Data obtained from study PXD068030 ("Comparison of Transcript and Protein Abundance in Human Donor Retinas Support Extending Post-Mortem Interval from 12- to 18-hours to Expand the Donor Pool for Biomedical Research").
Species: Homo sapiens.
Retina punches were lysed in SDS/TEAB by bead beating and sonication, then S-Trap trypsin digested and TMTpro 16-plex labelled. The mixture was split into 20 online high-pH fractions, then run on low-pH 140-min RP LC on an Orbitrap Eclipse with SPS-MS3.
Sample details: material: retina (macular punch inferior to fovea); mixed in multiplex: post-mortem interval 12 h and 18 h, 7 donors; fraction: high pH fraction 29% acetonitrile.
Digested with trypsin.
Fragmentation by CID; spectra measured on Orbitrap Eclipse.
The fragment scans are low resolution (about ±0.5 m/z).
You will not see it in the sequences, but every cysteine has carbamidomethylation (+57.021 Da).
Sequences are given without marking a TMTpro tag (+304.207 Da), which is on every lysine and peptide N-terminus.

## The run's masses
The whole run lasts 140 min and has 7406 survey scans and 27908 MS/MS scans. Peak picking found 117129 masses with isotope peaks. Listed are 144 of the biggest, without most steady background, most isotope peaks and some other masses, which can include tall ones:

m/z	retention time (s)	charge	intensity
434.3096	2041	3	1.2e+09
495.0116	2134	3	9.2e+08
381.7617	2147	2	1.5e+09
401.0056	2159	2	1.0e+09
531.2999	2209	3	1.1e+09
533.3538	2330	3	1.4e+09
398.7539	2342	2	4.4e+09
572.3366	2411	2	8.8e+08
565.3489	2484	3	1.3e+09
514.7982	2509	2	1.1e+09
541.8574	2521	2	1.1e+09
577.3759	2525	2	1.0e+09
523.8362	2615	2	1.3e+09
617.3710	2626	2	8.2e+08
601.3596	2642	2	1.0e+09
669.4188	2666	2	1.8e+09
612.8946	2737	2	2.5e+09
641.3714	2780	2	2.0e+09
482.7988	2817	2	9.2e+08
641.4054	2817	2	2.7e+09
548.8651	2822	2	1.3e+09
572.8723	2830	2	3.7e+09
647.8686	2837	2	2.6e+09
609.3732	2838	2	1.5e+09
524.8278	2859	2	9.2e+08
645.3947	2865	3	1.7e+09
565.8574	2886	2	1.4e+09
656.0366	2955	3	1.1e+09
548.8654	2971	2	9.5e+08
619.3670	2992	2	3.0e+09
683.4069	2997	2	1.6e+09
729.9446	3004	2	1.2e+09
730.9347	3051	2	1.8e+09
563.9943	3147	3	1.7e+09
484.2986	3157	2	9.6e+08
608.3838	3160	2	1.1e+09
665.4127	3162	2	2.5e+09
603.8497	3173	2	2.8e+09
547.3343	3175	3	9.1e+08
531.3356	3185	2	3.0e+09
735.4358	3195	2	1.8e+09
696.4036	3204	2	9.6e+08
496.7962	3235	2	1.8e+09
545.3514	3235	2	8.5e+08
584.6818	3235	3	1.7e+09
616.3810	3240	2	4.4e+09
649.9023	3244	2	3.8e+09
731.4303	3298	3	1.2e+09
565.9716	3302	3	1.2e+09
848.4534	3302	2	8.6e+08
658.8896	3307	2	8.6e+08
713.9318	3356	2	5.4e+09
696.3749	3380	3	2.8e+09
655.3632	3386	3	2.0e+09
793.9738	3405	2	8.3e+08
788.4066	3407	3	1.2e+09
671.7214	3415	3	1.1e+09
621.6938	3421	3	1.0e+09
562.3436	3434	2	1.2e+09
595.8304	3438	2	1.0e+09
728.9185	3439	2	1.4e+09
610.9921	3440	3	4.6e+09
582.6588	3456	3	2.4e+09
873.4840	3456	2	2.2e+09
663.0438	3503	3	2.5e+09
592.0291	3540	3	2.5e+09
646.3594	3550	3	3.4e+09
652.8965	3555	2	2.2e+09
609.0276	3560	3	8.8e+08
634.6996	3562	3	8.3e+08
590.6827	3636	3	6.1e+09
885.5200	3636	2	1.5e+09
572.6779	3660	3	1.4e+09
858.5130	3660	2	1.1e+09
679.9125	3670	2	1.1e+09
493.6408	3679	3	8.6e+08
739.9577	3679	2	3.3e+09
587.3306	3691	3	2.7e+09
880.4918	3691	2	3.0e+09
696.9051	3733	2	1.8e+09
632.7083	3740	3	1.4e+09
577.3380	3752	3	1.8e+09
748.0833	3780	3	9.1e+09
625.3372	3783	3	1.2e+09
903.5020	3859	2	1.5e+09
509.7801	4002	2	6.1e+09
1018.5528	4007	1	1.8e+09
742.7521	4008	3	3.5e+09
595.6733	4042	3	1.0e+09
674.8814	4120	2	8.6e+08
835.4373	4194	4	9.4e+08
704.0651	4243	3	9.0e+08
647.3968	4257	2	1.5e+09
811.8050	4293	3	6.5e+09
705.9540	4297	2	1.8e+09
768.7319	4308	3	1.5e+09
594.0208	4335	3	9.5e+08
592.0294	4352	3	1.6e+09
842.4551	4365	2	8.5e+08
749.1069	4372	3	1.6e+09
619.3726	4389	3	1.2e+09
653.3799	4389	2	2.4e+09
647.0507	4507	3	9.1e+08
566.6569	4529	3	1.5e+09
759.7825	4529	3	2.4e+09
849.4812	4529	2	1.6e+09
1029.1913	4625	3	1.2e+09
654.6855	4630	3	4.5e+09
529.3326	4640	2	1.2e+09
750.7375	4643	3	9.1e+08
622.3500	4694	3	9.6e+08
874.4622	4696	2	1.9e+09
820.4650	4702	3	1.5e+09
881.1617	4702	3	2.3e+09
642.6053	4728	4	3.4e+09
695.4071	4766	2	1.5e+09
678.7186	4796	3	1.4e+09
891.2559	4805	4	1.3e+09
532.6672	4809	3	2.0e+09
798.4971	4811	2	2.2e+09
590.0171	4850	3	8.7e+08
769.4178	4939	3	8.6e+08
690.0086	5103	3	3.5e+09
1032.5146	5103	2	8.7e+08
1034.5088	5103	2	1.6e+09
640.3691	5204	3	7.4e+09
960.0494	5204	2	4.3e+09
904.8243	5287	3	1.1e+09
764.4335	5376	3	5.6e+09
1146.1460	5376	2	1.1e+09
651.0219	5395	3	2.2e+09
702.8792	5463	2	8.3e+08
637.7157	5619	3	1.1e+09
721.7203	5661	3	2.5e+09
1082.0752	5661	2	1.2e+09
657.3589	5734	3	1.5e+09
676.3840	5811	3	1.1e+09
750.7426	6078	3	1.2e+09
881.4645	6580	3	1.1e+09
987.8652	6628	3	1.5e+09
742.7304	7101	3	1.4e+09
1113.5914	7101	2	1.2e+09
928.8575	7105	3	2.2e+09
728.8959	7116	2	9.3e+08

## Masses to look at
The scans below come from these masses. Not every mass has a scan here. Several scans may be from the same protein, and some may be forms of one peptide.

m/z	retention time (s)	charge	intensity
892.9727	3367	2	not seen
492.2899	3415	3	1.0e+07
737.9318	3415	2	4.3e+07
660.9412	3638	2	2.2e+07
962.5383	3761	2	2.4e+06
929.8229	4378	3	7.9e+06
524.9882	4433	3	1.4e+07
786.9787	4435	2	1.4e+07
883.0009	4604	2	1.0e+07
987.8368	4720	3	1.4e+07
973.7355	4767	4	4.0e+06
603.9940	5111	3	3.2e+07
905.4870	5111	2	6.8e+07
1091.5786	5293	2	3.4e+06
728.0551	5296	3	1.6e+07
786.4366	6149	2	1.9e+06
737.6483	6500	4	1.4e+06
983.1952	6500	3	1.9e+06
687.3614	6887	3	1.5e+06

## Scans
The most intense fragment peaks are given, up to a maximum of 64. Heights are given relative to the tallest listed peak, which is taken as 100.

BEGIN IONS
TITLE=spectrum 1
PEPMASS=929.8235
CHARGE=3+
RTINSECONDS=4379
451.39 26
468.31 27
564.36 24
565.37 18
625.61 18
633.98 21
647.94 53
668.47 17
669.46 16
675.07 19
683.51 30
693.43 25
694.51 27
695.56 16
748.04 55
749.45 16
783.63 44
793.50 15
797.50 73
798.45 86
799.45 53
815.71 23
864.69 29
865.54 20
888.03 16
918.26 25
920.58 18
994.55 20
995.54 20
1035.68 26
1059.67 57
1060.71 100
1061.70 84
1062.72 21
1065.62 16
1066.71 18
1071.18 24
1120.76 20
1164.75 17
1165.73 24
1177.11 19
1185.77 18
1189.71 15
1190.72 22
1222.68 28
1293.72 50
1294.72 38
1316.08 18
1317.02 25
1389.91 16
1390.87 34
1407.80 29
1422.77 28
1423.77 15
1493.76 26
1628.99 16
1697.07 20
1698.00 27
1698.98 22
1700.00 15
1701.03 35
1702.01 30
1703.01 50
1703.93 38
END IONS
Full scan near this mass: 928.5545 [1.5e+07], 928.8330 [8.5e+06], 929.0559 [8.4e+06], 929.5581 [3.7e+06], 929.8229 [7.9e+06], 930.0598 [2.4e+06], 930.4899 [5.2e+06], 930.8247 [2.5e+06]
Best match: LALVNNNNHAEAYNNLAVLEMR
Confidence: near certain, 99%
Close rivals: none
From: Tetratricopeptide repeat protein 8 (TTC8, Q8TAM2)
Fragment annotation:
  1059.67 y9
  1222.68 y10
  1293.72 y11
  1422.77 y12
  1493.76 y13
  1185.77 y21++
  748.04 b11++
  783.63 b12++
  1071.18 b17++
  1120.76 b18++
  797.50 b5-H2O
  683.51 b10++ or b4-H2O
  815.71 b5 or y14++
  1423.77 y12 13C

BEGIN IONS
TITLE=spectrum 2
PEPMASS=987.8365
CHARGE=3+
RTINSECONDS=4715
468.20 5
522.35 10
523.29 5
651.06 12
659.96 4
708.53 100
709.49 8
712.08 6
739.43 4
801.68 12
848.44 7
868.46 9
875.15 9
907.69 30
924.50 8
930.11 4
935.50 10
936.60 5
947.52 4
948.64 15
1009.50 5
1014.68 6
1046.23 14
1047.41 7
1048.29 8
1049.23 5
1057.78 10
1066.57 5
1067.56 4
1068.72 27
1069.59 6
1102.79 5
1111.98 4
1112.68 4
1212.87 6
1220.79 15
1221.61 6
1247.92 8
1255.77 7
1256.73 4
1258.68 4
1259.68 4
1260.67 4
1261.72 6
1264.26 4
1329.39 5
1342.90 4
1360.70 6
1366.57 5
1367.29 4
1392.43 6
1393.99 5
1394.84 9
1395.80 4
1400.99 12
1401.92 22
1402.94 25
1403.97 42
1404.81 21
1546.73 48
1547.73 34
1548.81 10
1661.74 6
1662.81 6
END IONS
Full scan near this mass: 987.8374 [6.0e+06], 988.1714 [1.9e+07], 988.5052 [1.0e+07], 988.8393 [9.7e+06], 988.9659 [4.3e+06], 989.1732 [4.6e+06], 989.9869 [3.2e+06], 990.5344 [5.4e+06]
Best match: YASIEKN(deam)GEFFMSPNDFVTR
Confidence: near certain, 99%
Close rivals: none
From: Electrogenic aspartate/glutamate antiporter SLC25A13, mitochondrial (SLC25A13, Q9UJS0)
Fragment annotation:
  522.35 y4
  848.44 y7
  935.50 y8
  1066.57 y9
  1360.70 y11
  1546.73 y13
  1661.74 y14
  1111.98 y16++
  1247.92 y19++
  739.43 b4
  868.46 b5
  651.06 b6++
  708.53 b7++
  801.68 b9++
  875.15 b10++
  948.64 b11++
  1057.78 b13++
  1220.79 b16++
  523.29 y4 13C
  936.60 y8 13C
  1067.56 y9 13C
  1547.73 y13 13C
  1662.81 y14 13C

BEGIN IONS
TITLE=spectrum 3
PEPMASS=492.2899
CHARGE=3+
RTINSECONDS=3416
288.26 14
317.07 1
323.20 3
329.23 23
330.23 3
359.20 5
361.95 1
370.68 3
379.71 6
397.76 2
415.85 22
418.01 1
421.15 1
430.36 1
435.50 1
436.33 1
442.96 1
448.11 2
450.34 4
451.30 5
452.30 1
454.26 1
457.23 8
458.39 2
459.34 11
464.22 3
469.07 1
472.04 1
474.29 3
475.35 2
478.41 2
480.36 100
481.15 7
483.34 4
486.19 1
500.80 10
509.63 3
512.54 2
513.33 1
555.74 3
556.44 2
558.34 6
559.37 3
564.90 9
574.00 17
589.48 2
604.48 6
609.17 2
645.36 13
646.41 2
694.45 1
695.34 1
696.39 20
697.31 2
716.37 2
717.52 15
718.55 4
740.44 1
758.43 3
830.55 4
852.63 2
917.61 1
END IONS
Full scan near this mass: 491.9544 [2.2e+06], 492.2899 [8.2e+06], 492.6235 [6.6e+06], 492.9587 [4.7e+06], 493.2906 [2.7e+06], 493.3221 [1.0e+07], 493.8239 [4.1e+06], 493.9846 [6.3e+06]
Best match: ADLLLSTQPGR
Confidence: near certain, 99%
Close rivals: none
From: Amino acid transporter heavy chain SLC3A2 (SLC3A2, P08195)
Fragment annotation:
  329.23 y3
  457.23 y4
  558.34 y5
  645.36 y6
  323.20 y6++
  758.43 y7
  379.71 y7++
  604.48 b3
  717.52 b4
  830.55 b5
  415.85 b5++
  459.34 b6++
  574.00 b8++
  450.34 b6-H2O++
  500.80 b7-H2O++
  564.90 b8-H2O++
  458.39 y4 13C
  646.41 y6 13C
  718.55 b4 13C

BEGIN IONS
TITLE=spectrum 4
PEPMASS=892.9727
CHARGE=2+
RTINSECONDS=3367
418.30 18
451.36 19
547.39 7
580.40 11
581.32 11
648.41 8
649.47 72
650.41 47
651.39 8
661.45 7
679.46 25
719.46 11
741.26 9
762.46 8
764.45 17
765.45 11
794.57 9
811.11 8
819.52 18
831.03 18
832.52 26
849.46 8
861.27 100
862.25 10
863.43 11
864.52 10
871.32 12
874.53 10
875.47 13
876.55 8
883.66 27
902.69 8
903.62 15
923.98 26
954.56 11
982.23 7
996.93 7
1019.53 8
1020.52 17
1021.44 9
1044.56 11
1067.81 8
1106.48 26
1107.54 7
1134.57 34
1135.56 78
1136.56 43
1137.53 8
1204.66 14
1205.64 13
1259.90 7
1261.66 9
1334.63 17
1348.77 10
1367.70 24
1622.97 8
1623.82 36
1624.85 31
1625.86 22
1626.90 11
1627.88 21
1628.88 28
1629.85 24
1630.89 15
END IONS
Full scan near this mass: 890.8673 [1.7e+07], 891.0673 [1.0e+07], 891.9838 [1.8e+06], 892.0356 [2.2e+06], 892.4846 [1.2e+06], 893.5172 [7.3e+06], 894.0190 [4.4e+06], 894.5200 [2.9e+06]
Best match: LYCYSDVEK
Confidence: near certain, 99%
Close rivals: none
From: Hemopexin (HPX, P02790)
Fragment annotation:
  451.36 y1
  580.40 y2
  679.46 y3
  794.57 y4
  1044.56 y6
  1204.66 y7
  1367.70 y8
  418.30 b1
  741.26 b3
  1106.48 b6
  1205.64 b7
  1334.63 b8
  661.45 y3-H2O
  1107.54 b6 13C

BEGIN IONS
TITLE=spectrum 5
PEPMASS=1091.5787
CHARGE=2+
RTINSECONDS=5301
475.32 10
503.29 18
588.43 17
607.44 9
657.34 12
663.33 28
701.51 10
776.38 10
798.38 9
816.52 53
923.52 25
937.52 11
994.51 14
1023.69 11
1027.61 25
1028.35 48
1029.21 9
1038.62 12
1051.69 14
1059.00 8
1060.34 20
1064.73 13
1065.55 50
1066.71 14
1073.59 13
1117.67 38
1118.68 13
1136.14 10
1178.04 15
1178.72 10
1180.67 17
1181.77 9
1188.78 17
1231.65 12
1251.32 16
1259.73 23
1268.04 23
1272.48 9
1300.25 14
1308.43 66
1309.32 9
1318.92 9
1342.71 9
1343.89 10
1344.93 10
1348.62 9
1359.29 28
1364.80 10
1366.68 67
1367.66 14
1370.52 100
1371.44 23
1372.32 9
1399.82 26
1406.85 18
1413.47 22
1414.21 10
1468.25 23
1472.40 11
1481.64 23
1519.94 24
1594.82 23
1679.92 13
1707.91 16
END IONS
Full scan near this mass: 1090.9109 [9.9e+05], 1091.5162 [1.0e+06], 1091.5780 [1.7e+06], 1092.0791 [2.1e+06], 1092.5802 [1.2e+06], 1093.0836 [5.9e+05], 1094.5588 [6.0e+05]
Best match: GIILDSVDAAFICPGSSR
Confidence: near certain, 99%
Close rivals: none
From: Hemopexin (HPX, P02790)
Fragment annotation:
  503.29 y5
  663.33 y6
  776.38 y7
  923.52 y8
  994.51 y9
  1065.55 y10
  1180.67 y11
  1366.68 y13
  1481.64 y14
  1594.82 y15
  1707.91 y16
  475.32 b2
  588.43 b3
  701.51 b4
  816.52 b5
  1117.67 b8
  1188.78 b9
  1259.73 b10
  1406.85 b11
  1519.94 b12
  1679.92 b13
  1066.71 y10 13C
  1118.68 b8 13C
  1181.77 y11 13C
  1367.66 y13 13C

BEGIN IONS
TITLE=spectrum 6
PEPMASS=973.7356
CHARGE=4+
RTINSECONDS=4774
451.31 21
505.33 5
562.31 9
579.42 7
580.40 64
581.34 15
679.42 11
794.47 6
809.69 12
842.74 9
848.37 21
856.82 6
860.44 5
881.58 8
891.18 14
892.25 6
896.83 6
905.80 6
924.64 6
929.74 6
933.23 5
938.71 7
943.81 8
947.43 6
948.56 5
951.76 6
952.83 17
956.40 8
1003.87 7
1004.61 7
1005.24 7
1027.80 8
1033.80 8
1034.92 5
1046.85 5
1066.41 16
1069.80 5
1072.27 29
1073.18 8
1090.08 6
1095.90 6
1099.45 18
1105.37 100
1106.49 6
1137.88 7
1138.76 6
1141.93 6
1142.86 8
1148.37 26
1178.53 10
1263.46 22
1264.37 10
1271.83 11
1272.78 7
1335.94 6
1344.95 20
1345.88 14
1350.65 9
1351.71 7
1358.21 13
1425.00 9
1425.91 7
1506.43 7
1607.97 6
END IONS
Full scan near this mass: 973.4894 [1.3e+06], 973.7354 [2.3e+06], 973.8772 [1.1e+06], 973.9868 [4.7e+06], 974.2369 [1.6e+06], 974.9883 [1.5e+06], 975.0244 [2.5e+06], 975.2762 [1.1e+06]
Against scan 4, the neutral mass is about 2106.98 Da heavier. Shared peaks include scan 4's y1, y2, y3 and y4.
Best match: SLGPNSCSAN(deam)GPGLYLIHGPNLYCYSDVEK
Confidence: very likely, 90%
Close rivals: none
From: Hemopexin (HPX, P02790)
Fragment annotation:
  451.31 y1
  580.40 y2
  679.42 y3
  794.47 y4
  881.58 y5
  1271.83 y19++
  848.37 y19+++
  505.33 b2
  562.31 b3
  860.44 b6
  1178.53 b9
  1350.65 b11
  891.18 b15++
  947.43 b16++
  1263.46 b22++
  1344.95 b23++
  1425.00 b24++
  1506.43 b25++
  581.34 y2 13C
  1351.71 b11 13C

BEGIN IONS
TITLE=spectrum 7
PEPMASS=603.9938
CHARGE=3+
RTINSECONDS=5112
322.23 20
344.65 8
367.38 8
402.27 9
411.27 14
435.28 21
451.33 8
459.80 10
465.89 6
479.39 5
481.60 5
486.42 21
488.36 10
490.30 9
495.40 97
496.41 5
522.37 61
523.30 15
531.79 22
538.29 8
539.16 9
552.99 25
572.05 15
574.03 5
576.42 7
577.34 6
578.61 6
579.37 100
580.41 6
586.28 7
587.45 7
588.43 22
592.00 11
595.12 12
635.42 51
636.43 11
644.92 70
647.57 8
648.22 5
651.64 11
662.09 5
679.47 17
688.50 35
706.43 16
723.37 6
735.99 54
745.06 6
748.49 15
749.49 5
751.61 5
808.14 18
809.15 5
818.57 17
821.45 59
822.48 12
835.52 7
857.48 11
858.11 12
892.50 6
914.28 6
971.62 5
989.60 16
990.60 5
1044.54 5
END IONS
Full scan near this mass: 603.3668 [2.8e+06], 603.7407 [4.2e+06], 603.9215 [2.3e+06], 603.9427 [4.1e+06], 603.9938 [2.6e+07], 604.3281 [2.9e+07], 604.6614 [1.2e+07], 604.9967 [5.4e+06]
Best match: GQSEDPGSLLSLFR
Confidence: near certain, 99%
Close rivals: none
From: Amino acid transporter heavy chain SLC3A2 (SLC3A2, P08195)
Fragment annotation:
  322.23 y2
  435.28 y3
  522.37 y4
  635.42 y5
  748.49 y6
  835.52 y7
  892.50 y8
  989.60 y9
  495.40 y9++
  552.99 y10++
  490.30 b2
  706.43 b4
  821.45 b5
  488.36 b7++
  531.79 b8++
  588.43 b9++
  644.92 b10++
  688.50 b11++
  745.06 b12++
  818.57 b13++
  971.62 y9-H2O
  486.42 y9-H2O++
  479.39 b7-H2O++
  1044.54 b8-H2O
  579.37 b9-H2O++
  679.47 b11-H2O++
  735.99 b12-H2O++
  523.30 y4 13C
  636.43 y5 13C
  749.49 y6 13C
  822.48 b5 13C
  990.60 y9 13C

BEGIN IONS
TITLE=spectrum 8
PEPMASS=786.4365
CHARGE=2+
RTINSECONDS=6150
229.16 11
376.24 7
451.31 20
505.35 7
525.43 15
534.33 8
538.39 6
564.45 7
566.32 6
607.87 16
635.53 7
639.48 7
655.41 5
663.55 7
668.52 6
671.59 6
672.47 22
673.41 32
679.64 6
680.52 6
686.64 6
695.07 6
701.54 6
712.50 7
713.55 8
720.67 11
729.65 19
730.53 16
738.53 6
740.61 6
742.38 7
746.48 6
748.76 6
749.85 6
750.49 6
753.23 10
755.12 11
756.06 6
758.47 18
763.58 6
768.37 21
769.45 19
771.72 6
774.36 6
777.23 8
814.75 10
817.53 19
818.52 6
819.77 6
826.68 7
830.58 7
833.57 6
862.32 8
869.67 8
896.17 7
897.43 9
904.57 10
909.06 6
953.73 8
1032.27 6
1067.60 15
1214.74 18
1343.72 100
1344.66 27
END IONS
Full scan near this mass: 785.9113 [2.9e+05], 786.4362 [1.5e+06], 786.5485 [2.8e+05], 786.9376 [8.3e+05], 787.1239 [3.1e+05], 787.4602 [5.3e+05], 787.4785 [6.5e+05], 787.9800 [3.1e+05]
Best match: VTQLASYFEPL
Confidence: near certain, 99%
Close rivals: none
From: Talin-2 (TLN2, Q9Y4G6)
Fragment annotation:
  229.16 y2
  746.48 b4
  817.53 b5
  904.57 b6
  1214.74 b8
  1343.72 b9
  376.24 a1
  1067.60 y9 or b7
  818.52 b5 13C
  1344.66 b9 13C

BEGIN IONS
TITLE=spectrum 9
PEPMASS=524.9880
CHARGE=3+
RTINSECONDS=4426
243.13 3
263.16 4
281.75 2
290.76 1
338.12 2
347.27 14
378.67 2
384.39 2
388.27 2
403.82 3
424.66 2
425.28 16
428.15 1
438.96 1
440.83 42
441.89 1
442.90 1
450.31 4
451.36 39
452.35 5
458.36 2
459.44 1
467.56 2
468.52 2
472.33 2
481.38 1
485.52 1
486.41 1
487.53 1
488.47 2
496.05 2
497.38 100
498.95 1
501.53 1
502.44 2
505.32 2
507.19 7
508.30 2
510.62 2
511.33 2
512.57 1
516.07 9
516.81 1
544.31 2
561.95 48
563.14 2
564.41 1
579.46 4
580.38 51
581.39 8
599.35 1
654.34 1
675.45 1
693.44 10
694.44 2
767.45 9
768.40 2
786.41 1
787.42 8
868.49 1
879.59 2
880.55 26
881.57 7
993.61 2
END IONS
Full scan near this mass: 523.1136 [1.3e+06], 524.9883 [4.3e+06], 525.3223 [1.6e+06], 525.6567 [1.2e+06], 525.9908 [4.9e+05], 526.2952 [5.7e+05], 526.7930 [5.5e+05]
Best match: YADLLLEK
Confidence: near certain, 99%
Close rivals: none
From: Cell division cycle 5-like protein (CDC5L, Q99459)
Fragment annotation:
  451.36 y1
  580.38 y2
  693.44 y3
  347.27 y3++
  403.82 y4++
  767.45 b4
  384.39 b4++
  880.55 b5
  440.83 b5++
  497.38 b6++
  561.95 b7++
  544.31 y7-H2O++
  452.35 y1 13C
  581.39 y2 13C
  694.44 y3 13C
  768.40 b4 13C
  881.57 b5 13C

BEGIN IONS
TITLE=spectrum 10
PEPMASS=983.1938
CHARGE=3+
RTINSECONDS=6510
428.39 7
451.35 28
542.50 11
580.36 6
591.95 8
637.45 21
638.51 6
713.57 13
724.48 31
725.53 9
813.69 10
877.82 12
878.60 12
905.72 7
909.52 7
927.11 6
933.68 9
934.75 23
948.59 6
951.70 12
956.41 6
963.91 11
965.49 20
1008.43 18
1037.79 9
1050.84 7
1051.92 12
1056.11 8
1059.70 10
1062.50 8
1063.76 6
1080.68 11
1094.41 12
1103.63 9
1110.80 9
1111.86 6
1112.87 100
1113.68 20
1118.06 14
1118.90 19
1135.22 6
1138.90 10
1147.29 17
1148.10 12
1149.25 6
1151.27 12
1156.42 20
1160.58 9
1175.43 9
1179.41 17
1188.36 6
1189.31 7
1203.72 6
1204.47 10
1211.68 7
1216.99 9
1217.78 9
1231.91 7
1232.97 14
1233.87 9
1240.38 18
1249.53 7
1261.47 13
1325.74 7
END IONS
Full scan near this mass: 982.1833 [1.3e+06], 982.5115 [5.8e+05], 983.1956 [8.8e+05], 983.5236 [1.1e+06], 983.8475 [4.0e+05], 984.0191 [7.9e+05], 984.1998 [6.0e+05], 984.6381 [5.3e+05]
Best match: LFEYQQAQLEAEIENLSWK
Confidence: very likely, 90%
Close rivals: none
From: E3 ubiquitin-protein ligase ARIH2 (ARIH2, O95376)
Fragment annotation:
  451.35 y1
  637.45 y2
  724.48 y3
  951.70 y5
  1080.68 y6
  713.57 b9++
  813.69 b11++
  934.75 b13++
  1056.11 b15++
  1112.87 b16++
  1156.42 b17++
  1103.63 b16-H2O++
  1147.29 b17-H2O++
  1240.38 b18-H2O++
  638.51 y2 13C
  725.53 y3 13C

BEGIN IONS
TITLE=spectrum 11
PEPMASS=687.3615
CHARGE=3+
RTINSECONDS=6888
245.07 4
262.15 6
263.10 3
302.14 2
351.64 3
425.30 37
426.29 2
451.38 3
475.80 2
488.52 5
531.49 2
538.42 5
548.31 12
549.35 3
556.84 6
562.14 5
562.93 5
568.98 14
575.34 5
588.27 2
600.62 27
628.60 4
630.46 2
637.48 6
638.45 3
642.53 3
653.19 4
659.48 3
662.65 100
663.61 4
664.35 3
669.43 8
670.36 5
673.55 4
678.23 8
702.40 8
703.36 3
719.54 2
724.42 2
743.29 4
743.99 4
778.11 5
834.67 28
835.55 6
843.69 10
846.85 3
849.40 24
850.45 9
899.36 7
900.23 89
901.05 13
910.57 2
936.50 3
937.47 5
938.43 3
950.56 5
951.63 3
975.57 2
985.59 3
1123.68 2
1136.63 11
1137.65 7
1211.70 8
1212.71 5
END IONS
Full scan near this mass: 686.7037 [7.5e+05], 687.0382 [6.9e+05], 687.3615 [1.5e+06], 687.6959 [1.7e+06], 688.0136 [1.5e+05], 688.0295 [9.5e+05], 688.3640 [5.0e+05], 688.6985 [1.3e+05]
Best match: GADPGM(ox)PEPTVLSLLWG
Confidence: very likely, 90%
Close rivals: none
From: Mitochondrial import receptor subunit TOM7 homolog (TOMM7, Q9P0U1)
Fragment annotation:
  262.15 y2
  575.34 y5
  985.59 y9
  1211.70 y11
  548.31 b3
  702.40 b5
  849.40 b6
  425.30 b6++
  538.42 b8++
  843.69 b14++
  900.23 b15++
  834.67 b14-H2O++
  549.35 b3 13C
  703.36 b5 13C
  850.45 b6 13C
  1212.71 y11 13C

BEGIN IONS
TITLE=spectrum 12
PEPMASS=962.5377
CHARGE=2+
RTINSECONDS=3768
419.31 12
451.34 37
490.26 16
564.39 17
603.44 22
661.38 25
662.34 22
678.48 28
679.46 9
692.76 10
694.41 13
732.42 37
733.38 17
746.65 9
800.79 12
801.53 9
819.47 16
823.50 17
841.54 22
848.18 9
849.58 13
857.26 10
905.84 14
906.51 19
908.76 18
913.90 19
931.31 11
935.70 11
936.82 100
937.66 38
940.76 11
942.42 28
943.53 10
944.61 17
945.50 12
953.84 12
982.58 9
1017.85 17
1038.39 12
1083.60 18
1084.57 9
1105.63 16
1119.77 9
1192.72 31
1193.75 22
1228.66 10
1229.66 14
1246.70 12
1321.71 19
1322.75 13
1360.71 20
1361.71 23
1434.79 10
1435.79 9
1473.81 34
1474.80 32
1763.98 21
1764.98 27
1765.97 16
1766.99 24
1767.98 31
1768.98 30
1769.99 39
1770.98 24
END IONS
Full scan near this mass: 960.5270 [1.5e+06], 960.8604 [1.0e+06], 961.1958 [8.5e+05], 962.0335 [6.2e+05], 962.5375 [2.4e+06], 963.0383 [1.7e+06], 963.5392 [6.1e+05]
Best match: NALESYTYNIK
Confidence: near certain, 99%
Close rivals: none
From: Heat shock-related 70 kDa protein 2 (HSPA2, P54652)
Fragment annotation:
  451.34 y1
  564.39 y2
  678.48 y3
  841.54 y4
  1105.63 y6
  1192.72 y7
  1321.71 y8
  1434.79 y9
  419.31 b1
  490.26 b2
  603.44 b3
  732.42 b4
  819.47 b5
  982.58 b6
  1083.60 b7
  1246.70 b8
  1360.71 b9
  1473.81 b10
  823.50 y4-H2O
  801.53 b5-H2O
  1228.66 b8-H2O
  1229.66 b8-NH3
  661.38 y8++ or y3-NH3
  953.84 parent-H2O++
  679.46 y3 13C
  733.38 b4 13C
  1084.57 b7 13C
  1193.75 y7 13C
  1322.75 y8 13C
  1435.79 y9 13C
  1474.80 b10 13C

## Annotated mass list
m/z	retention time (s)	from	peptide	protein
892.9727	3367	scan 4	LYCYSDVEK	HPX
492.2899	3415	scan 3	ADLLLSTQPGR	SLC3A2
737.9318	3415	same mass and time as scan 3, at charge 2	ADLLLSTQPGR	SLC3A2
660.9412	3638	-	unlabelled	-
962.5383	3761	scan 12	NALESYTYNIK	HSPA2
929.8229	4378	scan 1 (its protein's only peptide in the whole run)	LALVNNNNHAEAYNNLAVLEMR	TTC8 (rests on one peptide)
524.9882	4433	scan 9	YADLLLEK	CDC5L
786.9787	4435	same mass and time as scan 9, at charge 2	YADLLLEK	CDC5L
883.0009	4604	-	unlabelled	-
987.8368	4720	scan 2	YASIEKN(deam)GEFFMSPNDFVTR	SLC25A13
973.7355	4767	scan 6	SLGPNSCSAN(deam)GPGLYLIHGPNLYCYSDVEK	HPX
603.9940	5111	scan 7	GQSEDPGSLLSLFR	SLC3A2
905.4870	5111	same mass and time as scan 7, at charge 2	GQSEDPGSLLSLFR	SLC3A2
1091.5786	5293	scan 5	GIILDSVDAAFICPGSSR	HPX
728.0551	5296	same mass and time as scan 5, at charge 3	GIILDSVDAAFICPGSSR	HPX
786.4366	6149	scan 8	VTQLASYFEPL	TLN2
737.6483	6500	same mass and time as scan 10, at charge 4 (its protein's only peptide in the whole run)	LFEYQQAQLEAEIENLSWK	ARIH2 (rests on one peptide)
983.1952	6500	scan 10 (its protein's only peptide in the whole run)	LFEYQQAQLEAEIENLSWK	ARIH2 (rests on one peptide)
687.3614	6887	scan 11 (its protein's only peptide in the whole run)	GADPGM(ox)PEPTVLSLLWG	TOMM7 (rests on one peptide)

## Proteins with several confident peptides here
- Scans 3 and 7: 2 peptides of Amino acid transporter heavy chain SLC3A2 (SLC3A2, P08195). These scans cover residues 511-524 and 593-603 of its 630 residues.
- Scans 4, 5 and 6: 3 peptides of Hemopexin (HPX, P02790). These scans cover residues 354-371 and 412-441 of its 462 residues.